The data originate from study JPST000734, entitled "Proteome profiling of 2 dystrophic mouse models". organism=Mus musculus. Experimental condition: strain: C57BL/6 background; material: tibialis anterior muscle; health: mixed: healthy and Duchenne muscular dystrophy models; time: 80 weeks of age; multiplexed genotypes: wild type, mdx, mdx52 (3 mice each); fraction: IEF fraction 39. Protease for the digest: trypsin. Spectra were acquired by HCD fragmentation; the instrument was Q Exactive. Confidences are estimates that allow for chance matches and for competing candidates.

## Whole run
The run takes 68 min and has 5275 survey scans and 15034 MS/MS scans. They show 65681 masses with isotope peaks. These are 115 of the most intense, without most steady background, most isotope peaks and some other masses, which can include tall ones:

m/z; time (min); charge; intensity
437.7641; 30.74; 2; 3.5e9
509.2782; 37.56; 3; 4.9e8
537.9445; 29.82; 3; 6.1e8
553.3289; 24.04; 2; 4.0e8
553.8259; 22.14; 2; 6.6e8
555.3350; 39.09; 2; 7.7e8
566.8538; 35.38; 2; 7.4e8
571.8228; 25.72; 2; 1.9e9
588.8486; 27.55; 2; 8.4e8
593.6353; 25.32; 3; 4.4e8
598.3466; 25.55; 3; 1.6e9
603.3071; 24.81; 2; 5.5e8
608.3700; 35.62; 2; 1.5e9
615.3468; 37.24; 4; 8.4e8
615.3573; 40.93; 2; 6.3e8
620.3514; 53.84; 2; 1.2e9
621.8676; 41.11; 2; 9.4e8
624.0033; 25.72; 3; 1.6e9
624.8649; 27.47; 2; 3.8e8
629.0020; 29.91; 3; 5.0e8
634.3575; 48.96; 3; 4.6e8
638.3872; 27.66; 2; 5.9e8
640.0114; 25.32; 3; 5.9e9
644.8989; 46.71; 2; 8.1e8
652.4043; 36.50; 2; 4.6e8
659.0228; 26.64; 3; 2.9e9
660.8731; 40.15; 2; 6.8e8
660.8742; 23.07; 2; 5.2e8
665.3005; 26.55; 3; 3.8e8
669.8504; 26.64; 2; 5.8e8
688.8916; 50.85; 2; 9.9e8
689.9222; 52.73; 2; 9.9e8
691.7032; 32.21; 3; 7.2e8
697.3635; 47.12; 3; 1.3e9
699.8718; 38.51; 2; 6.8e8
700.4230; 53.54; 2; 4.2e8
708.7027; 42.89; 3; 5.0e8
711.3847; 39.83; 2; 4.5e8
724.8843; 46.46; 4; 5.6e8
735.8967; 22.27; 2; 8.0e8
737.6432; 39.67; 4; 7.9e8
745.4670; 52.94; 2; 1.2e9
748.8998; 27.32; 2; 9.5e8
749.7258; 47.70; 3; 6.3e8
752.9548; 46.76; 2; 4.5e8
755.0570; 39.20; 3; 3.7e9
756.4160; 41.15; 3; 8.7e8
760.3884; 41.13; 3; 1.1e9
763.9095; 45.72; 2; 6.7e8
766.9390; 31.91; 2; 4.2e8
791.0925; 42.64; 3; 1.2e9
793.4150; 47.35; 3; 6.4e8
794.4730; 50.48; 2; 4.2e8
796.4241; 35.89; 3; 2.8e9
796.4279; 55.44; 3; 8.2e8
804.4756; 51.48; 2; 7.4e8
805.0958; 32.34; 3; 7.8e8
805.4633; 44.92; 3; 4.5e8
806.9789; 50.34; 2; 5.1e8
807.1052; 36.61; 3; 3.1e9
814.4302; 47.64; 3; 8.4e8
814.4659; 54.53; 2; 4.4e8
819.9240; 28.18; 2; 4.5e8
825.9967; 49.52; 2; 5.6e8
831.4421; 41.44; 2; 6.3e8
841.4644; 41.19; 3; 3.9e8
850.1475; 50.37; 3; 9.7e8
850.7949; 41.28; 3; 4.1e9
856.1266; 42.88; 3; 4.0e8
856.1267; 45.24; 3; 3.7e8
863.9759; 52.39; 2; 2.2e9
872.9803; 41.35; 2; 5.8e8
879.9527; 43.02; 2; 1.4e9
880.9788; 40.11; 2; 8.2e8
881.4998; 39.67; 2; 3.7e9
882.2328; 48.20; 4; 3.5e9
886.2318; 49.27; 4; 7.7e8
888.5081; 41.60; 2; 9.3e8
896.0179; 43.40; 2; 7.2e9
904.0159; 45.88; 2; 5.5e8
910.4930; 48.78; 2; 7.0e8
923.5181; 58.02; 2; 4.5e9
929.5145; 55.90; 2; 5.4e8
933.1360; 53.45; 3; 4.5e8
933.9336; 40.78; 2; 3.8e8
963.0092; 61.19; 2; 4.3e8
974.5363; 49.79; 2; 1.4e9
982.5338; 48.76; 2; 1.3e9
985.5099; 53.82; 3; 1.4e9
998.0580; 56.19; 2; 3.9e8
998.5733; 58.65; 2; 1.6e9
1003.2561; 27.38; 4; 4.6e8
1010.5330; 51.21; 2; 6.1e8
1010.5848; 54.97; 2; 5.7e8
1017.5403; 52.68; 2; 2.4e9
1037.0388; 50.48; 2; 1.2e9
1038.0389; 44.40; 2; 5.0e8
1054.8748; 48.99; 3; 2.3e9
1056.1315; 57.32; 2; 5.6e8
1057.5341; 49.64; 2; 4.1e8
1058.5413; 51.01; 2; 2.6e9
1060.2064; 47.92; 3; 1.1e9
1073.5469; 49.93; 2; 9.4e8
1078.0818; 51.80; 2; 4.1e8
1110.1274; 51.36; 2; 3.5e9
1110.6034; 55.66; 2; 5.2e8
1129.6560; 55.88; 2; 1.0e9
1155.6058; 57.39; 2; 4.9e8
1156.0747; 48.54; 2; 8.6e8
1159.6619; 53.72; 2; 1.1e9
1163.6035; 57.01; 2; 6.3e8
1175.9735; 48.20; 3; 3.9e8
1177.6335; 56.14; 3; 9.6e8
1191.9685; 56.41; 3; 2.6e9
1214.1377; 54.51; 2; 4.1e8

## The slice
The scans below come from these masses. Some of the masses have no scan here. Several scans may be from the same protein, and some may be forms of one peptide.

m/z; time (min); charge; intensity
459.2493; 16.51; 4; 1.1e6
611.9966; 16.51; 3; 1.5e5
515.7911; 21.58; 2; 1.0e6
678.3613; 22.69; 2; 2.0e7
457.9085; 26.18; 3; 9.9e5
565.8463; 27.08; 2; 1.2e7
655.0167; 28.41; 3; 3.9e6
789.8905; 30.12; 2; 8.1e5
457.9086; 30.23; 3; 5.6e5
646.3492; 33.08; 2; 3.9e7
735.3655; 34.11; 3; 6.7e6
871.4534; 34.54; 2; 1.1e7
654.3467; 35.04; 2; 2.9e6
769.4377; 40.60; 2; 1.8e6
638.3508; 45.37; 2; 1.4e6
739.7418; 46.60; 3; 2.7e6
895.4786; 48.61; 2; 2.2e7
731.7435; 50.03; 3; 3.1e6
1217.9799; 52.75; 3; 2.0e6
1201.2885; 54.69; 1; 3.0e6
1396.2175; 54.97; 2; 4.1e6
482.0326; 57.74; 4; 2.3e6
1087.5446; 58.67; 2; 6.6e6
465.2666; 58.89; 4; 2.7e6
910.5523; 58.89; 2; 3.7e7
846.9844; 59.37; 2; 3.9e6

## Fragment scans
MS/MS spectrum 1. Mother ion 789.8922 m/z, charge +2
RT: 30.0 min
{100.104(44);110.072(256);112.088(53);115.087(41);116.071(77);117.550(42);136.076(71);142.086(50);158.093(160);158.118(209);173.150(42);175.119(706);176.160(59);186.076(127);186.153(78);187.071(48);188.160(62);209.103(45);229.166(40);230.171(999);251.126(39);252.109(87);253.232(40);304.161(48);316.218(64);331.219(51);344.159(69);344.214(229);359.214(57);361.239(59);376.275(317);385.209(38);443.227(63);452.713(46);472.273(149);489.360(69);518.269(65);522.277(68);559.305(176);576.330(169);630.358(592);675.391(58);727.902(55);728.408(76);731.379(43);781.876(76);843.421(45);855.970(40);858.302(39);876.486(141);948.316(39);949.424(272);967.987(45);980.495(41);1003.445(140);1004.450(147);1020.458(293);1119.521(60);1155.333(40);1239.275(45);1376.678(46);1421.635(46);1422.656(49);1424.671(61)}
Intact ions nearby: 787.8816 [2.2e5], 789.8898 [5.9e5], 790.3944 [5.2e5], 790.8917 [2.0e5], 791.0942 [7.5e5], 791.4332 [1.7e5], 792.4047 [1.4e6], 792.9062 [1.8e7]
Assigned peaks: 112.088: imm R-NH3, 158.093: y_1-NH3, 175.119: y_1, 230.171: intact tag, 304.161: y_2, 316.218: a_1, 344.159: y_3-NH3, 344.214: b_1, 385.209: internal DAVV, 443.227: y_4-NH3, 472.273: b_2, 559.305: b_3, 630.358: y_6, 949.424: b_6, 1020.458: b_7, 1119.521: b_8
Sequence: [TMT6plex]-NQSW[Dioxidation]GDAVVGER
Estimated confidence: 0.85
From: Protein transport protein Sec16A (Sec16a, E9QAT4)

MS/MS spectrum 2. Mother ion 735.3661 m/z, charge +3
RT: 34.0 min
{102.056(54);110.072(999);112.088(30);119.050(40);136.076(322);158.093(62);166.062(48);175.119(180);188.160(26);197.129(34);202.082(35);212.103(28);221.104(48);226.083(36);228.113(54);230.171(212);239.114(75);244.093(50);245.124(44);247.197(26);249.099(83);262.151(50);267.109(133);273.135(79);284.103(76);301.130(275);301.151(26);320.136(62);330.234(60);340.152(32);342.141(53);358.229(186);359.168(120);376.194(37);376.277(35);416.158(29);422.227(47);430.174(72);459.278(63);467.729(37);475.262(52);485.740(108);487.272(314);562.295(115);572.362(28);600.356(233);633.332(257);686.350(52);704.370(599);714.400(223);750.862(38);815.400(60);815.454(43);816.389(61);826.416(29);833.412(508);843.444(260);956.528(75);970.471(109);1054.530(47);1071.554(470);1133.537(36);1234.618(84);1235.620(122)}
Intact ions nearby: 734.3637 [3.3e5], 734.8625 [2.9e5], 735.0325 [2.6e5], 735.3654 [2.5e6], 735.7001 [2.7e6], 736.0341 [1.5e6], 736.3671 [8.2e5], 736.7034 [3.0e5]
Assigned peaks: 102.056: imm E, 110.072: imm H, 112.088: imm R-NH3, 136.076: imm Y, 158.093: y_1-NH3, 175.119: y_1, 202.082: internal NS, 226.083: internal NE-H2O, 230.171: intact tag, 239.114: internal HE-CO, 244.093: internal NE, 245.124: y_2-NH3, 249.099: internal HE-H2O, 262.151: y_2, 267.109: internal HE, 273.135: y_5-NH3++, 301.130: internal YH, 301.151: internal SVN, 330.234: a_1, 358.229: b_1, 359.168: y_3-NH3, 376.194: y_3, 416.158: internal DYH, 430.174: internal YHE, 459.278: a_2, 475.262: y_4, 485.740: y_9++, 487.272: b_2, 562.295: y_5, 572.362: a_3, 600.356: b_3, 633.332: y_6, 704.370: y_7, 714.400: b_4, 750.862: b_10++, 815.400: y_8-H2O, 816.389: y_8-NH3, 826.416: b_5-NH3, 833.412: y_8, 843.444: b_5, 956.528: b_6, 970.471: y_9, 1054.530: b_7-NH3, 1071.554: b_7, 1133.537: y_10, 1234.618: b_8, 1235.620: b_8 isotope
Sequence: [TMT6plex]-QELNELDYHEAASVNSR
Estimated confidence: 0.99
From: Alpha-actinin-3 (Actn3, O88990)

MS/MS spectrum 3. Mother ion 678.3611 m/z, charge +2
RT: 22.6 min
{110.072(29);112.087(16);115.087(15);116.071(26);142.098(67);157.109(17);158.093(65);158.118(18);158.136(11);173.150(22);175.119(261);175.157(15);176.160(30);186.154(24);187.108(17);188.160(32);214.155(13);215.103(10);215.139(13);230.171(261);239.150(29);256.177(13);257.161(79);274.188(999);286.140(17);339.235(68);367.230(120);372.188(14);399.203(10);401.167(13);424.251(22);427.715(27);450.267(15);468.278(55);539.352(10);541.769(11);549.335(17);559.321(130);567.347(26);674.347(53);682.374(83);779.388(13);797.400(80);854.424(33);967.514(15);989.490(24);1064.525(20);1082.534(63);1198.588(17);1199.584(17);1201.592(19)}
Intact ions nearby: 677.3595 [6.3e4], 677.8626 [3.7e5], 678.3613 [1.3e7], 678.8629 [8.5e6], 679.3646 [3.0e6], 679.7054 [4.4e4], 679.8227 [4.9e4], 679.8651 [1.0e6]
Assigned peaks: 110.072: imm H, 112.087: imm R-NH3, 157.109: y_1-H2O, 158.093: y_1-NH3, 175.119: y_1, 187.108: internal VD-CO, 215.103: internal VD, 230.171: intact tag, 256.177: y_2-H2O, 257.161: y_2-NH3, 274.188: y_2, 286.140: internal DGL, 339.235: a_1, 367.230: b_1, 372.188: y_3-NH3, 399.203: b_5++, 401.167: internal DDGL, 427.715: b_6++, 450.267: b_2-H2O, 468.278: b_2, 539.352: a_3, 541.769: b_8++, 549.335: b_3-H2O, 559.321: y_5, 567.347: b_3, 674.347: y_6, 682.374: b_4, 779.388: b_5-H2O, 797.400: b_5, 854.424: b_6, 967.514: b_7, 989.490: y_9, 1064.525: b_8-H2O, 1082.534: b_8
Sequence: [TMT6plex]-HTVDDGLDVR
Estimated confidence: 0.99
From: Cullin-associated NEDD8-dissociated protein 2 (Cand2, Q6ZQ73)

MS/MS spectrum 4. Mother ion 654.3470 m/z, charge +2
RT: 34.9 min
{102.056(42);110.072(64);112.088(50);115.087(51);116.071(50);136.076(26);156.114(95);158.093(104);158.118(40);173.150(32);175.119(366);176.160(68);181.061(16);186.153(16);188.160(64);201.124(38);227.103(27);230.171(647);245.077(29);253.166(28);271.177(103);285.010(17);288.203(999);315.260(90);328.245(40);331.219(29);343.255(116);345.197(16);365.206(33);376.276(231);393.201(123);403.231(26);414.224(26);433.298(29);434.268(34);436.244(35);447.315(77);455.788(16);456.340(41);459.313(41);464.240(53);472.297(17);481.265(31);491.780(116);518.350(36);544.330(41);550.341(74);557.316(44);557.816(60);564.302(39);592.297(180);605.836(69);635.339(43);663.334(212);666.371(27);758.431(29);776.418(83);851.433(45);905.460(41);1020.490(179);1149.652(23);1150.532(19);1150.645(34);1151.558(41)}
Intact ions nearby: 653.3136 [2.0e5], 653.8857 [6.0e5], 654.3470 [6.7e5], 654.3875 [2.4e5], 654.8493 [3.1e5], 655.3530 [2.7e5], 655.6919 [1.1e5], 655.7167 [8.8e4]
Assigned peaks: 102.056: imm E, 112.088: imm R-NH3, 158.093: y_1-NH3, 175.119: y_1, 230.171: intact tag, 245.077: internal ED, 271.177: y_2-NH3, 288.203: y_2, 365.206: a_1, 393.201: b_1, 403.231: y_3, 436.244: a_2, 464.240: b_2, 564.302: a_3, 592.297: b_3, 635.339: a_4, 663.334: b_4, 776.418: b_5, 905.460: b_6, 1020.490: b_7
Sequence: [TMT6plex]-M[Dioxidation]AQALEDLR
Estimated confidence: 0.90
From: Lamin-B2 (Lmnb2, P21619)

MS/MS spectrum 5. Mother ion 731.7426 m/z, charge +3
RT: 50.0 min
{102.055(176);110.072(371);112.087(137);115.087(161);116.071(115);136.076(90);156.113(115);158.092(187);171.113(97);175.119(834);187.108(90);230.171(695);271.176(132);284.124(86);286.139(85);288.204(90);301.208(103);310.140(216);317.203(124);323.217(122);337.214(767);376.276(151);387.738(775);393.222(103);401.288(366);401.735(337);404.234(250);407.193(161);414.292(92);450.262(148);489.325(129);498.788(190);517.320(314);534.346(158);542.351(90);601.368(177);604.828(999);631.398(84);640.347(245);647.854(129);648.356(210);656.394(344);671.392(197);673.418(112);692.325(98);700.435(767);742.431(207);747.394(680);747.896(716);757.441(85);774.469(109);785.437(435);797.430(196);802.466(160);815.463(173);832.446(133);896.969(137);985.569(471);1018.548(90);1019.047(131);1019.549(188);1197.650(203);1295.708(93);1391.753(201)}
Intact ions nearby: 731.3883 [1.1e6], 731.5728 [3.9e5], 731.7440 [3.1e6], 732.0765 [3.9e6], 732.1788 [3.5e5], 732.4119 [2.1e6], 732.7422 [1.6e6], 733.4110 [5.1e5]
Assigned peaks: 102.055: imm E, 112.087: imm R-NH3, 158.092: y_1-NH3, 171.113: internal AV, 175.119: y_1, 230.171: intact tag, 271.176: y_2-NH3, 284.124: internal PDA, 286.139: internal DAV, 288.204: y_2, 310.140: internal PPD, 317.203: b_1, 337.214: b_4++, 393.222: b_5-NH3++, 401.288: y_3, 401.735: b_5++, 404.234: b_2, 407.193: internal PPPD, 450.262: b_6++, 489.325: a_3, 498.788: b_7++, 517.320: b_3, 601.368: y_5, 604.828: b_9++, 640.347: b_10++, 647.854: y_12++, 656.394: b_4-NH3, 673.418: b_4, 700.435: y_6, 747.394: b_12++, 747.896: b_12++ isotope, 774.469: a_5, 785.437: b_5-NH3, 802.466: b_5, 815.463: y_7, 832.446: b_14++, 896.969: b_15++, 985.569: y_9, 1197.650: y_11, 1391.753: y_13
Sequence: [TMT6plex]-SSLREPPPDAVDVAELLR
Estimated confidence: 0.99
From: Malonyl-CoA-acyl carrier protein transacylase, mitochondrial (Mcat, Q8R3F5)

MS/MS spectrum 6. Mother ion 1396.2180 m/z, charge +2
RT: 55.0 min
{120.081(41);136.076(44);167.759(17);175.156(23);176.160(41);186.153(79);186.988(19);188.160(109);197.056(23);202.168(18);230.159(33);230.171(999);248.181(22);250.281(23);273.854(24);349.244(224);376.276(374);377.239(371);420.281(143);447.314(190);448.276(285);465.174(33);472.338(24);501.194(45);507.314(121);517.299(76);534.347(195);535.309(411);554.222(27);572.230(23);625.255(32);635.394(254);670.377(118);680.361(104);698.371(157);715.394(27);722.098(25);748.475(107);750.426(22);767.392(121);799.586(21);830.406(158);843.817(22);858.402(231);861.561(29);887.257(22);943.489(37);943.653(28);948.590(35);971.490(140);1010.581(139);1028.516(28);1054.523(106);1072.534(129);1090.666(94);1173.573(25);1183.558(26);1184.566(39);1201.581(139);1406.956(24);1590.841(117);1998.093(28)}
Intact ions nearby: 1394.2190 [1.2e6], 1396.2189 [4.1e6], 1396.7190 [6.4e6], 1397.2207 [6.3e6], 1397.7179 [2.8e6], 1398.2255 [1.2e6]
Assigned peaks: 120.081: imm F, 136.076: imm Y, 230.171: intact tag, 349.244: a_1, 376.276: y_1, 377.239: b_1, 420.281: a_2, 447.314: y_2, 448.276: b_2, 501.194: internal PGSGSD, 507.314: a_3, 517.299: b_3-H2O, 534.347: y_3, 535.309: b_3, 635.394: y_4, 670.377: a_4, 680.361: b_4-H2O, 698.371: b_4, 748.475: y_5, 830.406: a_5, 858.402: b_5, 861.561: y_6, 943.489: a_6, 948.590: y_7, 971.490: b_6, 1054.523: b_7-H2O, 1072.534: b_7, 1090.666: y_9, 1183.558: b_8-H2O, 1201.581: b_8, 1590.841: y_15
Sequence: [TMT6plex]-FASYC[Carbamidomethyl]LTEPGSGSDAASLLTSAK[TMT6plex]
Estimated confidence: 0.99
From: Isobutyryl-CoA dehydrogenase, mitochondrial (Acad8, Q9D7B6)

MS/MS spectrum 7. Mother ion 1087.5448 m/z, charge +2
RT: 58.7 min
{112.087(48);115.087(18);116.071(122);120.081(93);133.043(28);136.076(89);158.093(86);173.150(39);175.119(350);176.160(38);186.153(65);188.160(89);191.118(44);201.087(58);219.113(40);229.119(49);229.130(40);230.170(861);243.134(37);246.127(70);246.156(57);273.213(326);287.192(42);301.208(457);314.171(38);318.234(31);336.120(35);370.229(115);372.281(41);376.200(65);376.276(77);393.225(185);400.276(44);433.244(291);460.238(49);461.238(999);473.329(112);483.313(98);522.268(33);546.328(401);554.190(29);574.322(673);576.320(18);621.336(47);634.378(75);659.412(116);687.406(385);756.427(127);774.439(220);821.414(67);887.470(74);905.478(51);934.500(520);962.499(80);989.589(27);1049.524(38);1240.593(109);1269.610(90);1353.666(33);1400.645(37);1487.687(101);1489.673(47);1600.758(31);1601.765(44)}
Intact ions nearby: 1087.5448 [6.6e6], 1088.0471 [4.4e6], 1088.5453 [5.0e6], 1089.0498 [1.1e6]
Assigned peaks: 112.087: imm R-NH3, 120.081: imm F, 133.043: imm C(cam), 136.076: imm Y, 158.093: y_1-NH3, 175.119: y_1, 191.118: internal FA-CO, 201.087: internal GE[Methyl], 219.113: internal FA, 229.119: internal DL, 229.130: y_2-NH3, 230.170: intact tag, 243.134: internal E[Methyl]V, 246.156: y_2, 273.213: a_1, 301.208: b_1, 314.171: internal LGE[Methyl], 336.120: internal GYD, 376.200: y_3-NH3, 393.225: y_3, 433.244: a_2, 461.238: b_2, 522.268: y_4, 546.328: a_3, 574.322: b_3, 621.336: y_5, 659.412: a_4, 687.406: b_4, 756.427: b_5-H2O, 774.439: b_5, 821.414: y_7, 887.470: b_6-H2O, 905.478: b_6, 934.500: y_8, 962.499: b_7, 1049.524: y_9, 1240.593: b_9, 1269.610: y_11, 1353.666: b_10, 1400.645: y_12, 1487.687: y_13, 1600.758: y_14, 1601.765: y_14 isotope
Sequence: [TMT6plex]-AC[Carbamidomethyl]LISMGYDLGE[Methyl]VEFAR
Estimated confidence: 0.85
From: Alpha-actinin-3 (Actn3, O88990)

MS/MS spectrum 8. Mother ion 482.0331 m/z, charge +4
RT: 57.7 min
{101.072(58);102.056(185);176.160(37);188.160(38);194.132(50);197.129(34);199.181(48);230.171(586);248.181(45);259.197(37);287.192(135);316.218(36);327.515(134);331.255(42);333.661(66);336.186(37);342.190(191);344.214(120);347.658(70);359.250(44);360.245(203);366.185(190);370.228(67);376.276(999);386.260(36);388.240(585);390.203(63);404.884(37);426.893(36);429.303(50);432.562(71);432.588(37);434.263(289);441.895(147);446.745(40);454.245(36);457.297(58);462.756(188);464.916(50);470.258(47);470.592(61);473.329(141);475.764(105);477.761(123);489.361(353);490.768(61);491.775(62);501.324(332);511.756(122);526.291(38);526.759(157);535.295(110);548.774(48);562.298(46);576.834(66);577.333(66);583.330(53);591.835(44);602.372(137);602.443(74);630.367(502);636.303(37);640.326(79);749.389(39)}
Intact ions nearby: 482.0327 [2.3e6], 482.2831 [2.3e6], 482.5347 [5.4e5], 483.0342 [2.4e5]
Assigned peaks: 101.072: imm Q, 102.056: imm E, 230.171: intact tag, 259.197: a_1, 287.192: b_1, 359.250: y_1-NH3, 360.245: a_2, 370.228: b_2-H2O, 376.276: y_1, 388.240: b_2, 473.329: a_3, 489.361: y_2, 491.775: y_6++, 501.324: b_3, 526.291: y_7-H2O++, 535.295: y_7++, 591.835: y_8++, 602.372: a_4, 602.443: y_3, 630.367: b_4
Sequence: [TMT6plex]-GTIEILSDVQLIK[TMT6plex] with a calcium ion in place of two protons (+37.947 Da); the site is not settled
Estimated confidence: 0.90
From: Large ribosomal subunit protein uL10 (Rplp0, P14869)

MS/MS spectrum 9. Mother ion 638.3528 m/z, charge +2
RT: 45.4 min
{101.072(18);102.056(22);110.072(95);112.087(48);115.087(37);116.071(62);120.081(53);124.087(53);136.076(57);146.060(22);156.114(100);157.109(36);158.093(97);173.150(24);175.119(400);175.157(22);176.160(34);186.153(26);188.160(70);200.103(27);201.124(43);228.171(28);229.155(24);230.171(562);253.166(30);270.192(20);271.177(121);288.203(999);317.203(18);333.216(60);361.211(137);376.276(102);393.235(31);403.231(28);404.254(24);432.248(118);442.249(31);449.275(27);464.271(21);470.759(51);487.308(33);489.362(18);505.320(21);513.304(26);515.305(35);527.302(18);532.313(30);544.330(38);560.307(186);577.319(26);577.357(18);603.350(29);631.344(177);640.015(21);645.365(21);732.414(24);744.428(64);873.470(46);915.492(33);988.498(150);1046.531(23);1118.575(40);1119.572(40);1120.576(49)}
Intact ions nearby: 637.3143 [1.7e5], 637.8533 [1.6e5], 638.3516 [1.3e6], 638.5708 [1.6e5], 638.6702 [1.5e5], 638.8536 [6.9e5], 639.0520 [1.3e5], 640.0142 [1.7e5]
Against scan 4, this peptide measures about 31.99 Da lighter. Recurring here: scan 4's y_1, y_2 and y_3. Shifted by that mass: that scan's b_1 to 361.211, b_2 to 432.248, b_3 to 560.307, b_4 to 631.344, b_5 to 744.428.
Assigned peaks: 101.072: imm Q, 102.056: imm E, 112.087: imm R-NH3, 157.109: y_1-H2O, 158.093: y_1-NH3, 175.119: y_1, 200.103: internal AQ, 230.171: intact tag, 270.192: y_2-H2O, 271.177: y_2-NH3, 288.203: y_2, 333.216: a_1, 361.211: b_1, 403.231: y_3, 404.254: a_2, 432.248: b_2, 532.313: a_3, 560.307: b_3, 603.350: a_4, 631.344: b_4, 744.428: b_5, 873.470: b_6, 915.492: y_8, 988.498: b_7
Sequence: [TMT6plex]-MAQALEDLR
Estimated confidence: 0.99
From: Lamin-B2 (Lmnb2, P21619)

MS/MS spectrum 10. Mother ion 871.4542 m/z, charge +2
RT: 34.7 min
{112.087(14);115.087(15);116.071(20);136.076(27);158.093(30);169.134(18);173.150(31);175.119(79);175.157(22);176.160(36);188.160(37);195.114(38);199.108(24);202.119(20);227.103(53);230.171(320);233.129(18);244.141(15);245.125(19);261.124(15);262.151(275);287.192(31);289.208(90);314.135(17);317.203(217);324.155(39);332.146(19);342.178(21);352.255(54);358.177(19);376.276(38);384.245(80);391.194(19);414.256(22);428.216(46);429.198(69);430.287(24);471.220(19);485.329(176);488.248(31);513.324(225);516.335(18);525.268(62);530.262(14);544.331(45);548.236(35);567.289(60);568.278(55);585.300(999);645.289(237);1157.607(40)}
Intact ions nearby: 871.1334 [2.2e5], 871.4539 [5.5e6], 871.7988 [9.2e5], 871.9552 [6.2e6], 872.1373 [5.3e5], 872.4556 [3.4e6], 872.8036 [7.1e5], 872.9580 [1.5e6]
Assigned peaks: 112.087: imm R-NH3, 136.076: imm Y, 158.093: y_1-NH3, 175.119: y_1, 195.114: internal PP, 199.108: internal PE-CO, 227.103: internal PE, 230.171: intact tag, 233.129: internal PY-CO, 244.141: y_2-H2O, 245.125: y_2-NH3, 261.124: internal PY, 262.151: y_2, 289.208: a_1, 314.135: internal PES, 317.203: b_1, 324.155: internal PPE, 358.177: internal PPY, 391.194: y_3, 414.256: b_2, 471.220: y_4-NH3, 485.329: a_3, 488.248: y_4, 513.324: b_3, 530.262: internal PPYTA, 548.236: internal PYTAD, 567.289: y_5-H2O, 568.278: y_5-NH3, 585.300: y_5, 645.289: internal PPYTAD, 1157.607: b_9
Sequence: [TMT6plex]-SPVPPYTADPPESR
Estimated confidence: 0.99
From: Striated muscle-specific serine/threonine-protein kinase (Speg, Q62407)

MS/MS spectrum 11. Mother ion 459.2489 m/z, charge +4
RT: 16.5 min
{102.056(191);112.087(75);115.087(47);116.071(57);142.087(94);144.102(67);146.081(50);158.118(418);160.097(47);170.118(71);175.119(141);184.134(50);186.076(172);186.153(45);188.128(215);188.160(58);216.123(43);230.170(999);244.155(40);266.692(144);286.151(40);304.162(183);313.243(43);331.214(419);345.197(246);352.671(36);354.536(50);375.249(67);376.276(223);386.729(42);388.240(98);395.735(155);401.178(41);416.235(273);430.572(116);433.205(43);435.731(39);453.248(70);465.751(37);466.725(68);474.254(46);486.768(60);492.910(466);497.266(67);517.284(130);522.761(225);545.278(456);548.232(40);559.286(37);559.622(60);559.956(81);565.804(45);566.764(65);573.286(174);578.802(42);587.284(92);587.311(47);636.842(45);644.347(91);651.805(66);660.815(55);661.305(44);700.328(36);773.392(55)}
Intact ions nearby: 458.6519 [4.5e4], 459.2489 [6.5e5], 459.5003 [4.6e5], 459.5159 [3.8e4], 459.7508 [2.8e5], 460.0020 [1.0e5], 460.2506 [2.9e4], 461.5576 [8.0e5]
Assigned peaks: 102.056: imm E, 112.087: imm R-NH3, 230.170: intact tag, 266.692: y_2++, 331.214: y_3++, 345.197: b_1, 354.536: y_6+++, 376.276: y_1, 386.729: y_4-H2O++, 388.240: a_2, 395.735: y_4++, 401.178: internal ERD, 416.235: b_2, 430.572: y_8+++, 453.248: y_5++, 497.266: y_10+++, 517.284: a_3, 522.761: b_7++, 545.278: b_3, 587.284: b_8++, 587.311: y_7-NH3++, 636.842: y_8-NH3++, 644.347: b_4, 651.805: b_9++, 773.392: b_5
Sequence: [TMT6plex]-DAEVERDEERK[TMT6plex]
Estimated confidence: 0.99
From: Myosin-14 (Myh14, Q6URW6)

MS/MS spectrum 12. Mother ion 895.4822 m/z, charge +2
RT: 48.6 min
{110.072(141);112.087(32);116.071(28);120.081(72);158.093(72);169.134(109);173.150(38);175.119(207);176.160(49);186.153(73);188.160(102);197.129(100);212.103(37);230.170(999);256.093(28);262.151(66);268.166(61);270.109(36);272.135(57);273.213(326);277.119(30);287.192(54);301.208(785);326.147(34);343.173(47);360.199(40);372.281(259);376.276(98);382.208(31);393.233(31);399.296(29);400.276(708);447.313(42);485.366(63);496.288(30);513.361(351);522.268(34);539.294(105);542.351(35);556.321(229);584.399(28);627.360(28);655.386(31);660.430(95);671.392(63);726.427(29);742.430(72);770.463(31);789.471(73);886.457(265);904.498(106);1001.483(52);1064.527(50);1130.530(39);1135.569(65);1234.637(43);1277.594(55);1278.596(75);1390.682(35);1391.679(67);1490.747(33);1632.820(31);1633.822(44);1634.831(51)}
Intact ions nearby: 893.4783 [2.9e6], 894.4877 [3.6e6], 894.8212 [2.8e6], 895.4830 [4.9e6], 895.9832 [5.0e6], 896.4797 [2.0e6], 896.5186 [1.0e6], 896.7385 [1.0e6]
Assigned peaks: 112.087: imm R-NH3, 120.081: imm F, 158.093: y_1-NH3, 169.134: internal VP-CO, 175.119: y_1, 197.129: internal VP, 230.170: intact tag, 268.166: internal AVP, 272.135: y_2-NH3, 273.213: a_1, 277.119: internal FE, 301.208: b_1, 343.173: y_3-NH3, 360.199: y_3, 372.281: a_2, 382.208: internal PVAN, 400.276: b_2, 485.366: a_3, 513.361: b_3, 539.294: y_5-NH3, 556.321: y_5, 655.386: y_6, 660.430: b_4, 726.427: y_7, 789.471: b_5, 886.457: y_8, 904.498: b_6, 1001.483: y_9, 1064.527: b_7, 1130.530: y_10, 1135.569: b_8, 1234.637: b_9, 1277.594: y_11, 1278.596: y_11 isotope, 1390.682: y_12
Sequence: [TMT6plex]-AVIFEDC[Carbamidomethyl]AVPVANR
Estimated confidence: 0.99
From: Isobutyryl-CoA dehydrogenase, mitochondrial (Acad8, Q9D7B6)

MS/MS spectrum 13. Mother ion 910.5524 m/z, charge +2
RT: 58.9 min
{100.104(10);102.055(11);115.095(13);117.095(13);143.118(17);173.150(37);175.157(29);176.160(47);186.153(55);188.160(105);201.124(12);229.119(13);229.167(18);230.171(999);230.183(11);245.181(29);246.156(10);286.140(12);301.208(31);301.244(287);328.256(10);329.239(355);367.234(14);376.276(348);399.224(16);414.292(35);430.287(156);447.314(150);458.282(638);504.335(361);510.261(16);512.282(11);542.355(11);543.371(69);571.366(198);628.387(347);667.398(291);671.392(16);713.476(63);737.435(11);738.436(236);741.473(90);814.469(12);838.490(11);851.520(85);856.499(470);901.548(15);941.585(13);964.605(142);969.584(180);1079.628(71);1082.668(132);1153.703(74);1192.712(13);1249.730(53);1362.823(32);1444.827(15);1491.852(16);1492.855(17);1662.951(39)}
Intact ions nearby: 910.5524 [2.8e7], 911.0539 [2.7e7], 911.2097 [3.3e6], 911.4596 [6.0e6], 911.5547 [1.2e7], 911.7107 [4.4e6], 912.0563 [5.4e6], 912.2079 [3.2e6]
Assigned peaks: 102.055: imm E, 201.124: internal ID-CO, 229.119: internal ID, 230.171: intact tag, 286.140: internal GID, 301.244: a_1, 329.239: b_1, 376.276: y_1, 399.224: internal LGID, 430.287: a_2, 447.314: y_2, 458.282: b_2, 504.335: y_3, 543.371: a_3, 571.366: b_3, 628.387: b_4, 667.398: y_4, 713.476: a_5, 737.435: y_12-H2O++, 738.436: y_5, 741.473: b_5, 838.490: b_6-H2O, 851.520: y_6, 856.499: b_6, 901.548: precursor-H2O++, 941.585: a_7, 964.605: y_7, 969.584: b_7, 1079.628: y_8, 1082.668: b_8, 1153.703: b_9, 1192.712: y_9, 1249.730: y_10, 1362.823: y_11, 1444.827: b_12, 1491.852: y_12, 1492.855: y_12 isotope
Sequence: [TMT6plex]-VELGIDLLAYGAK[TMT6plex]
Estimated confidence: 0.99
From: Myozenin-1 (Myoz1, Q9JK37)

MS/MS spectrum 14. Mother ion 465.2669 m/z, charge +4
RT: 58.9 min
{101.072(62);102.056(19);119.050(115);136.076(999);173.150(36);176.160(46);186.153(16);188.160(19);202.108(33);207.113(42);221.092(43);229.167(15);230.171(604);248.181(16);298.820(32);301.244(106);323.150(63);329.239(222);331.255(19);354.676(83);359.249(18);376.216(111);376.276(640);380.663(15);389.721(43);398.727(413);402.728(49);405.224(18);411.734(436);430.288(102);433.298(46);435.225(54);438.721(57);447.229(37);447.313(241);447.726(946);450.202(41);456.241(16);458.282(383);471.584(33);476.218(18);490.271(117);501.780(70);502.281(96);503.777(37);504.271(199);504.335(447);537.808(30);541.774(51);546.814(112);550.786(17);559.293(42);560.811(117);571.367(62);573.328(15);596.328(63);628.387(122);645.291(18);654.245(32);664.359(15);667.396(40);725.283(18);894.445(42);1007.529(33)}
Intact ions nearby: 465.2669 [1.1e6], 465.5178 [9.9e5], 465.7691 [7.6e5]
Against scan 13, the neutral mass is about 37.95 Da heavier. The peaks in common include scan 13's b_1, b_2, b_3, b_4, y_1, y_2, y_3 and y_4. Moved by the same mass: scan 13's b_6 to 894.445, b_7 to 1007.529.
Assigned peaks: 102.056: imm E, 136.076: imm Y, 221.092: internal YG, 230.171: intact tag, 301.244: a_1, 329.239: b_1, 359.249: y_1-NH3, 376.276: y_1, 430.288: a_2, 447.313: y_2, 458.282: b_2, 504.335: y_3, 559.293: y_8++, 571.367: b_3, 628.387: b_4, 667.396: y_4, 894.445: b_6, 1007.529: b_7
Sequence: [TMT6plex]-VELGIDLLAYGAK[TMT6plex] + a calcium ion in place of two protons (+37.947 Da) (site open)
Estimated confidence: 0.90
From: Myozenin-1 (Myoz1, Q9JK37)

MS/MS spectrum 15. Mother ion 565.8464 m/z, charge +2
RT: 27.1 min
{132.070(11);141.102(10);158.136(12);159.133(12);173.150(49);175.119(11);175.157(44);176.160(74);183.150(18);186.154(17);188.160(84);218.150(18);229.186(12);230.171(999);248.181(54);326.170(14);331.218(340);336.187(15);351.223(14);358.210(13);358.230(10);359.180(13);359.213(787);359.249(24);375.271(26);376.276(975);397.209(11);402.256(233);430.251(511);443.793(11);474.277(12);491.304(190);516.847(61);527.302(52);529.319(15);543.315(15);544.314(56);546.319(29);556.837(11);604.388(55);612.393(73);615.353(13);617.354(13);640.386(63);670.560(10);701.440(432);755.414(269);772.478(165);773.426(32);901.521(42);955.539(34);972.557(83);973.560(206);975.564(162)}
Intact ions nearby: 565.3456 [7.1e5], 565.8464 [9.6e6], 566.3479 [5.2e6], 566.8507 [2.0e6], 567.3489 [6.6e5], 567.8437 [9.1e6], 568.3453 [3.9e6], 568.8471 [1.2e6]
Assigned peaks: 175.119: y_1, 230.171: intact tag, 331.218: y_2, 351.223: y_6++, 359.213: b_1, 402.256: y_3, 430.251: b_2, 529.319: b_3, 556.837: precursor-H2O++, 701.440: y_6, 772.478: y_7
Sequence: [TMT6plex]-Q[Deamidated]AVSLARR
Estimated confidence: 0.95
From: Transcription elongation factor SPT6 (Supt6h, Q62383)

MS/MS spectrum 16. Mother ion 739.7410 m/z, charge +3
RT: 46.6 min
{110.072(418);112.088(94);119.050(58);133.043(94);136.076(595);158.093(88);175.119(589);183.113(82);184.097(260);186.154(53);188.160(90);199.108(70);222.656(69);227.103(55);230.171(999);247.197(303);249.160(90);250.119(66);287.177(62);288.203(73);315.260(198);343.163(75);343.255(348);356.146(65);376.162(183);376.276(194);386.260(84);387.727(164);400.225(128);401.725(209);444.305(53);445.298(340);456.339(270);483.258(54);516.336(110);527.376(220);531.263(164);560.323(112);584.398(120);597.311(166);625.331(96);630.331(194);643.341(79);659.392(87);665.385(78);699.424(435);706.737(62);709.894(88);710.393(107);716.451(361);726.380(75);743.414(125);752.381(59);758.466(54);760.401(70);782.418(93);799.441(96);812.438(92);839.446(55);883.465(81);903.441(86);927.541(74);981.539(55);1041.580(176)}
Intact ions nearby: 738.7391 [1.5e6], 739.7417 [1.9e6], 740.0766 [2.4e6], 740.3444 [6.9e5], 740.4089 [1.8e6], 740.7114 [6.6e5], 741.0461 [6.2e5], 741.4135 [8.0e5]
Assigned peaks: 112.088: imm R-NH3, 136.076: imm Y, 158.093: y_1-NH3, 175.119: y_1, 222.656: y_3++, 230.171: intact tag, 287.177: y_4++, 315.260: a_1, 343.255: b_1, 356.146: internal PEE, 400.225: y_6++, 444.305: y_3, 456.339: b_2, 527.376: b_3, 584.398: b_4, 625.331: internal PEELR, 699.424: b_5, 709.894: b_10++, 710.393: b_10++ isotope, 782.418: y_6-NH3, 799.441: y_6, 883.465: y_7-NH3, 927.541: b_6, 1041.580: b_7
Sequence: [TMT6plex]-ILAGDK[Succinyl]NYITPEELRR
Estimated confidence: 0.90
From: Alpha-actinin-3 (Actn3, O88990)

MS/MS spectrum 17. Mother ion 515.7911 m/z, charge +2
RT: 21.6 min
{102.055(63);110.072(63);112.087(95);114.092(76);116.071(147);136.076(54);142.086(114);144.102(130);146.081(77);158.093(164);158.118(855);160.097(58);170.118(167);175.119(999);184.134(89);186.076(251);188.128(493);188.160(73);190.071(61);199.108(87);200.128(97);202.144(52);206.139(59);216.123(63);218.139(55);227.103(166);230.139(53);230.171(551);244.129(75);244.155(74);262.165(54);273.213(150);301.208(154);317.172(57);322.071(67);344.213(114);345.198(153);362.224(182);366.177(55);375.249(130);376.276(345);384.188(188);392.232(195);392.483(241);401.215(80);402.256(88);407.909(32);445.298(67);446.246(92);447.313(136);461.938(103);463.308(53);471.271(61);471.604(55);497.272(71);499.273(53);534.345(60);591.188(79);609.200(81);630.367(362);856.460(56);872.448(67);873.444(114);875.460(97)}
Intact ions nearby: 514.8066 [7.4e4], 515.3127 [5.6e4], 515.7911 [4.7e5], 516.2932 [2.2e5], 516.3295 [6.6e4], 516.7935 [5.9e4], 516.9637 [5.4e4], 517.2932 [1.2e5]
Assigned peaks: 102.055: imm E, 112.087: imm R-NH3, 158.093: y_1-NH3, 175.119: y_1, 230.171: intact tag, 273.213: a_1, 301.208: b_1, 384.188: y_3-NH3, 401.215: y_3, 402.256: b_2, 497.272: y_4-NH3, 499.273: b_3-H2O, 630.367: b_4, 856.460: b_6
Sequence: [TMT6plex]-ATDLPER
Estimated confidence: 0.85
From: Transcription elongation factor SPT6 (Supt6h, Q62383)

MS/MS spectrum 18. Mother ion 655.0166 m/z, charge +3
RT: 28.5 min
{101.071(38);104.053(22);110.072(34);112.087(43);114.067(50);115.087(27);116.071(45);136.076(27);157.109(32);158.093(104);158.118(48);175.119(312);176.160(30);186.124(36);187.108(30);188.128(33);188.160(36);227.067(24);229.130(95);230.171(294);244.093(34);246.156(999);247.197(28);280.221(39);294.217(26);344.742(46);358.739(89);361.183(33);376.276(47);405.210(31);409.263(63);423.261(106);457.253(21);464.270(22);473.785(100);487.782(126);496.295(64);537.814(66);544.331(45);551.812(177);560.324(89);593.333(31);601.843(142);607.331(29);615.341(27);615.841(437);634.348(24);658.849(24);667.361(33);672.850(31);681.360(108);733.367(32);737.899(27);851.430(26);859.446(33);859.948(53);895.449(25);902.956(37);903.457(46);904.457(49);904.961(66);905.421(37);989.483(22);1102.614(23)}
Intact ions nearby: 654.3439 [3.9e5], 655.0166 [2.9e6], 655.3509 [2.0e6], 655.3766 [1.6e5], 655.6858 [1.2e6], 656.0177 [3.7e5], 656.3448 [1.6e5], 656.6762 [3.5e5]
Assigned peaks: 101.071: imm Q, 104.053: imm M, 112.087: imm R-NH3, 157.109: y_1-H2O, 158.093: y_1-NH3, 175.119: y_1, 229.130: y_2-NH3, 230.171: intact tag, 244.093: internal QD, 246.156: y_2, 294.217: b_1++, 358.739: b_2++, 361.183: y_3, 423.261: b_3++, 487.782: b_4++, 551.812: b_5++, 607.331: b_6-NH3++, 615.841: b_6++, 672.850: b_7-NH3++, 681.360: b_7++, 733.367: y_6, 737.899: b_8++, 859.446: b_10++, 859.948: b_10++ isotope, 989.483: y_8, 1102.614: b_5
Sequence: [TMT6plex]-K[TMT6plex]EEEQQMLQDAR
Estimated confidence: 0.99
From: Protein phosphatase 1 regulatory subunit 12B (Ppp1r12b, Q8BG95)

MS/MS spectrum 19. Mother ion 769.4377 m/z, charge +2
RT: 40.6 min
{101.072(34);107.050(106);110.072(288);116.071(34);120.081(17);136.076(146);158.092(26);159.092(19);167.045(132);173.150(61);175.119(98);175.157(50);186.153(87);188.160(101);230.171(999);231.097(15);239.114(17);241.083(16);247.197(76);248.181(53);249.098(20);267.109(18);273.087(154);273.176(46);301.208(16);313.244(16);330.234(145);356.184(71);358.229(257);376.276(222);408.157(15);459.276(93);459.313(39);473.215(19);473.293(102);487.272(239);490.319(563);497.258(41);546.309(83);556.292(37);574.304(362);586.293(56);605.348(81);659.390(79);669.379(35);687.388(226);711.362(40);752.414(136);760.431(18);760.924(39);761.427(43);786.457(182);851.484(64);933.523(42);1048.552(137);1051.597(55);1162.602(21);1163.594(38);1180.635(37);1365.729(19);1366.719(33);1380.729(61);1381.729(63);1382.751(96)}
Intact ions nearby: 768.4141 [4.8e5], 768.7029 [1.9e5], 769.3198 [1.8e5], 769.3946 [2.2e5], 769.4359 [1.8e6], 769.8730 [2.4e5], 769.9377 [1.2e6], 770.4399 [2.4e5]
Assigned peaks: 101.072: imm Q, 120.081: imm F, 230.171: intact tag, 330.234: a_1, 358.229: b_1, 376.276: y_1, 459.276: a_2, 473.293: y_2-NH3, 487.272: b_2, 490.319: y_2, 546.309: a_3, 556.292: b_3-H2O, 574.304: b_3, 605.348: y_3, 659.390: a_4, 669.379: b_4-H2O, 687.388: b_4, 752.414: y_4, 760.431: precursor-H2O++, 760.924: precursor-NH3++, 761.427: precursor-NH3++ isotope, 786.457: b_5, 851.484: y_5, 933.523: b_6, 1048.552: b_7, 1051.597: y_7, 1162.602: b_8, 1180.635: y_8
Sequence: [TMT6plex]-QESLVFDNK[TMT6plex]
Estimated confidence: 0.99
From: Alpha-actinin-3 (Actn3, O88990)

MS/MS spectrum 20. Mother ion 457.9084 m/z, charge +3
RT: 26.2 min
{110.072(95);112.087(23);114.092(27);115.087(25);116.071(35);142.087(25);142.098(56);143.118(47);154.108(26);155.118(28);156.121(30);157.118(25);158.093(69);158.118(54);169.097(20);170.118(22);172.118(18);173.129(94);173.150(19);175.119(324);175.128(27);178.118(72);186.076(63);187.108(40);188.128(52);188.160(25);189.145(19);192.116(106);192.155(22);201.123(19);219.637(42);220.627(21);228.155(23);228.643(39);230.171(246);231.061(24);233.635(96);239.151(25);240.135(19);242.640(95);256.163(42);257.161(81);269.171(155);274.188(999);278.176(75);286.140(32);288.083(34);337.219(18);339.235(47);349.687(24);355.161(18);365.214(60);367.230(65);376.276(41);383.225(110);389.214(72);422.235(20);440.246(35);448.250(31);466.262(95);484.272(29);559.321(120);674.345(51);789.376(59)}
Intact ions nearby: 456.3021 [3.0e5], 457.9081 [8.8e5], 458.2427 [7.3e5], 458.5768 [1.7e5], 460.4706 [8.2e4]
Against scan 3, this peptide measures about 16.00 Da heavier. The peaks in common include scan 3's y_1, y_2, y_5 and y_6. Moved by the same mass: that scan's b_1 to 383.225, b_2 to 484.272.
Assigned peaks: 110.072: imm H, 112.087: imm R-NH3, 158.093: y_1-NH3, 173.129: internal TV-CO, 175.119: y_1, 192.116: b_1++, 201.123: internal TV, 230.171: intact tag, 231.061: internal DD, 233.635: b_2-H2O++, 242.640: b_2++, 257.161: y_2-NH3, 274.188: y_2, 286.140: internal DGL, 288.083: internal DDG, 349.687: b_4++, 383.225: b_1, 389.214: y_3, 466.262: b_2-H2O, 484.272: b_2, 559.321: y_5, 674.345: y_6, 789.376: y_7
Sequence: [TMT6plex]-H[Oxidation]TVDDGLDVR
Estimated confidence: 0.90
From: Cullin-associated NEDD8-dissociated protein 2 (Cand2, Q6ZQ73)

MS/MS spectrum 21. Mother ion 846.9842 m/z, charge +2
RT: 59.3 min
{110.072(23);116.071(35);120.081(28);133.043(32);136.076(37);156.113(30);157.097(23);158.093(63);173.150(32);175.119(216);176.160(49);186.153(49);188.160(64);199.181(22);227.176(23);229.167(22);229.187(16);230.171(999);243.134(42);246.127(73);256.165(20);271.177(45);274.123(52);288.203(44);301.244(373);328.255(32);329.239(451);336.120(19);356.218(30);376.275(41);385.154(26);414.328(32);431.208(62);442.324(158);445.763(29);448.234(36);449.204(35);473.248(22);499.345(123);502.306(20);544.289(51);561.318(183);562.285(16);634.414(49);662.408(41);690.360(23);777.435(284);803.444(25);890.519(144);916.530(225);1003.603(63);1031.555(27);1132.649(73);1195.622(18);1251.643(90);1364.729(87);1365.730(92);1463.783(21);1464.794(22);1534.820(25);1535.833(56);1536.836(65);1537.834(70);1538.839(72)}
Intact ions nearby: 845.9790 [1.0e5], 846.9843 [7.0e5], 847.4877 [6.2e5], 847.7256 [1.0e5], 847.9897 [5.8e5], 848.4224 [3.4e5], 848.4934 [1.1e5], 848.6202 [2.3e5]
Assigned peaks: 133.043: imm C(cam), 136.076: imm Y, 158.093: y_1-NH3, 175.119: y_1, 199.181: internal LL-CO, 227.176: internal LL, 230.171: intact tag, 243.134: internal LE, 246.127: internal LC[Carbamidomethyl]-CO, 271.177: y_2-NH3, 274.123: internal LC[Carbamidomethyl], 288.203: y_2, 301.244: a_1, 329.239: b_1, 336.120: internal GYD, 356.218: internal LLE, 414.328: a_2, 431.208: y_3-NH3, 442.324: b_2, 448.234: y_3, 449.204: internal LGYD, 499.345: b_3, 544.289: y_4-NH3, 561.318: y_4, 634.414: a_4, 662.408: b_4, 690.360: y_5, 777.435: b_5, 803.444: y_6, 890.519: b_6, 916.530: y_7, 1003.603: b_7, 1031.555: y_8, 1132.649: b_8, 1251.643: y_10, 1364.729: y_11, 1365.730: y_11 isotope
Sequence: [TMT6plex]-VLGYDLLELC[Carbamidomethyl]LR
Estimated confidence: 0.99
From: Malonyl-CoA-acyl carrier protein transacylase, mitochondrial (Mcat, Q8R3F5)

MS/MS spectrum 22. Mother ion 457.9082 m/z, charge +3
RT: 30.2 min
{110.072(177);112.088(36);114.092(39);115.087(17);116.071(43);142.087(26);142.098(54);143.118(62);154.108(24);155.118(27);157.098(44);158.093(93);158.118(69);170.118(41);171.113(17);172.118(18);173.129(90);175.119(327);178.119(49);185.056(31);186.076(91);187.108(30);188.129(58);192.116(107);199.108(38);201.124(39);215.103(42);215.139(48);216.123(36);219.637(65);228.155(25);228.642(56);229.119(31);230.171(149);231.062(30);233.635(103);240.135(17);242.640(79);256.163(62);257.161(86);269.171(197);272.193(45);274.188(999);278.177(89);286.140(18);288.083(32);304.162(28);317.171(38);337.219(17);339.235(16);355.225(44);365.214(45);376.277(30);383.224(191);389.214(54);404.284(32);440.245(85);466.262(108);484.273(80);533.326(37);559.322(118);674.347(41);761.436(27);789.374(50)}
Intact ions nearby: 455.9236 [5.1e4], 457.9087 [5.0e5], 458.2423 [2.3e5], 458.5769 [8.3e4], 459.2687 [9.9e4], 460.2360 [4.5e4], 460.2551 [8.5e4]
Same precursor as scan 20, but 4 min later. The peaks in common include scan 20's b_2, b_2++, y_1, y_2, y_3, y_5, y_6 and y_7.
Assigned peaks: 110.072: imm H, 112.088: imm R-NH3, 143.118: internal GL-CO, 158.093: y_1-NH3, 171.113: internal GL, 173.129: internal TV-CO, 175.119: y_1, 187.108: internal VD-CO, 192.116: b_1++, 201.124: internal TV, 215.103: internal VD, 229.119: internal LD, 230.171: intact tag, 231.062: internal DD, 233.635: b_2-H2O++, 242.640: b_2++, 257.161: y_2-NH3, 274.188: y_2, 286.140: internal DGL, 288.083: internal DDG, 355.225: a_1, 383.224: b_1, 389.214: y_3, 466.262: b_2-H2O, 484.273: b_2, 559.322: y_5, 674.347: y_6, 789.374: y_7
Sequence: [TMT6plex]-H[Oxidation]TVDDGLDVR
Estimated confidence: 0.90
From: Cullin-associated NEDD8-dissociated protein 2 (Cand2, Q6ZQ73)

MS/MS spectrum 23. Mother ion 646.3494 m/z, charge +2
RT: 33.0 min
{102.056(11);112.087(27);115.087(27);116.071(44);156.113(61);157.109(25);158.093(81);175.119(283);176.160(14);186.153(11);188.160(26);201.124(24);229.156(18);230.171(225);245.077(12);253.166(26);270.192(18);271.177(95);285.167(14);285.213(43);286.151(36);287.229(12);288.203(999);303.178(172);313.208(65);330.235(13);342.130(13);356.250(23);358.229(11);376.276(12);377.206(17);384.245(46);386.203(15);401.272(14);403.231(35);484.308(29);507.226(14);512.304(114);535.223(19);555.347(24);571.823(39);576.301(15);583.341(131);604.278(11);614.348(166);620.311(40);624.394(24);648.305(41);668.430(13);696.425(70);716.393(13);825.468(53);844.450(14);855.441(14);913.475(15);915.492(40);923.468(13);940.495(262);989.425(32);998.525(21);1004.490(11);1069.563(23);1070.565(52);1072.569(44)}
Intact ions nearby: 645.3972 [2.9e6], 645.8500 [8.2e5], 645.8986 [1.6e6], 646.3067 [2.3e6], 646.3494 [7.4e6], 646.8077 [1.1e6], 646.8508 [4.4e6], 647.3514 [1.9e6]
Compared with scan 9, this peptide measures about 15.99 Da heavier. Recurring here: scan 9's y_1, y_2, y_3 and y_8. Shifted by that mass: scan 9's b_1 to 377.206, b_3 to 576.301, b_7 to 1004.490.
Assigned peaks: 102.056: imm E, 112.087: imm R-NH3, 157.109: y_1-H2O, 158.093: y_1-NH3, 175.119: y_1, 230.171: intact tag, 245.077: internal ED, 270.192: y_2-H2O, 271.177: y_2-NH3, 288.203: y_2, 377.206: b_1, 384.245: b_2-CH4SO, 386.203: y_3-NH3, 403.231: y_3, 512.304: b_3-CH4SO, 576.301: b_3, 583.341: b_4-CH4SO, 614.348: precursor-CH4SO++, 696.425: b_5-CH4SO, 716.393: y_6, 825.468: b_6-CH4SO, 844.450: y_7, 915.492: y_8, 940.495: b_7-CH4SO, 1004.490: b_7
Sequence: [TMT6plex]-M[Oxidation]AQALEDLR
Estimated confidence: 0.99
From: Lamin-B2 (Lmnb2, P21619)

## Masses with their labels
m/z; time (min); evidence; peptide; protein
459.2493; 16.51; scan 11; [TMT6plex]-DAEVERDEERK[TMT6plex]; Myh14
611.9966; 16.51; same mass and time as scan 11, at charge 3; [TMT6plex]-DAEVERDEERK[TMT6plex]; Myh14
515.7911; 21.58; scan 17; [TMT6plex]-ATDLPER; Supt6h
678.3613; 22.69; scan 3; [TMT6plex]-HTVDDGLDVR; Cand2
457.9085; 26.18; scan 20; [TMT6plex]-H[Oxidation]TVDDGLDVR; Cand2
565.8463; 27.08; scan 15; [TMT6plex]-Q[Deamidated]AVSLARR; Supt6h
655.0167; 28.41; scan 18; [TMT6plex]-K[TMT6plex]EEEQQMLQDAR; Ppp1r12b
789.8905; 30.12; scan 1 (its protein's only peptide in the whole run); [TMT6plex]-NQSW[Dioxidation]GDAVVGER; Sec16a (rests on one peptide)
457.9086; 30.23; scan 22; [TMT6plex]-H[Oxidation]TVDDGLDVR; Cand2
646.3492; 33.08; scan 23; [TMT6plex]-M[Oxidation]AQALEDLR; Lmnb2
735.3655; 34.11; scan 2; [TMT6plex]-QELNELDYHEAASVNSR; Actn3
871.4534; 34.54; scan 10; [TMT6plex]-SPVPPYTADPPESR; Speg
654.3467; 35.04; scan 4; [TMT6plex]-M[Dioxidation]AQALEDLR; Lmnb2
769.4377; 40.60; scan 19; [TMT6plex]-QESLVFDNK[TMT6plex]; Actn3
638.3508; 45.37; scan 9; [TMT6plex]-MAQALEDLR; Lmnb2
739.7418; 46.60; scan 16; [TMT6plex]-ILAGDK[Succinyl]NYITPEELRR; Actn3
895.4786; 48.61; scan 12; [TMT6plex]-AVIFEDC[Carbamidomethyl]AVPVANR; Acad8
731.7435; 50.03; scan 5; [TMT6plex]-SSLREPPPDAVDVAELLR; Mcat
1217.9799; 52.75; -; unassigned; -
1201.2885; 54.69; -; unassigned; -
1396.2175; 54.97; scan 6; [TMT6plex]-FASYC[Carbamidomethyl]LTEPGSGSDAASLLTSAK[TMT6plex]; Acad8
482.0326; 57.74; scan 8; [TMT6plex]-GTIEILSDVQLIK[TMT6plex] with a calcium ion in place of two protons (+37.947 Da); the site is not settled; Rplp0
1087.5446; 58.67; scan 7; [TMT6plex]-AC[Carbamidomethyl]LISMGYDLGE[Methyl]VEFAR; Actn3
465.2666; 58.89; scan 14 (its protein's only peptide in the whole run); [TMT6plex]-VELGIDLLAYGAK[TMT6plex] and a calcium ion in place of two protons (+37.947 Da), position not fixed by the fragments; Myoz1 (rests on one peptide)
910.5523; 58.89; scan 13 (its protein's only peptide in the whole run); [TMT6plex]-VELGIDLLAYGAK[TMT6plex]; Myoz1 (rests on one peptide)
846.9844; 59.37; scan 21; [TMT6plex]-VLGYDLLELC[Carbamidomethyl]LR; Mcat

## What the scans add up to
- Scans 2, 7, 16 and 19: 4 peptides of Alpha-actinin-3 (Actn3, O88990). These scans cover residues 472-488, 709-717, 786-802 and 843-858 of its 900 residues.
- Scans 5 and 21: 2 peptides of Malonyl-CoA-acyl carrier protein transacylase, mitochondrial (Mcat, Q8R3F5). These scans cover residues 21-38 and 95-106 of its 381 residues.
- Scans 6 and 12: 2 peptides of Isobutyryl-CoA dehydrogenase, mitochondrial (Acad8, Q9D7B6). These scans cover residues 153-175 and 243-256 of its 413 residues.
- Scans 15 and 17: 2 peptides of Transcription elongation factor SPT6 (Supt6h, Q62383). These scans cover residues 291-297 and 912-919 of its 1726 residues.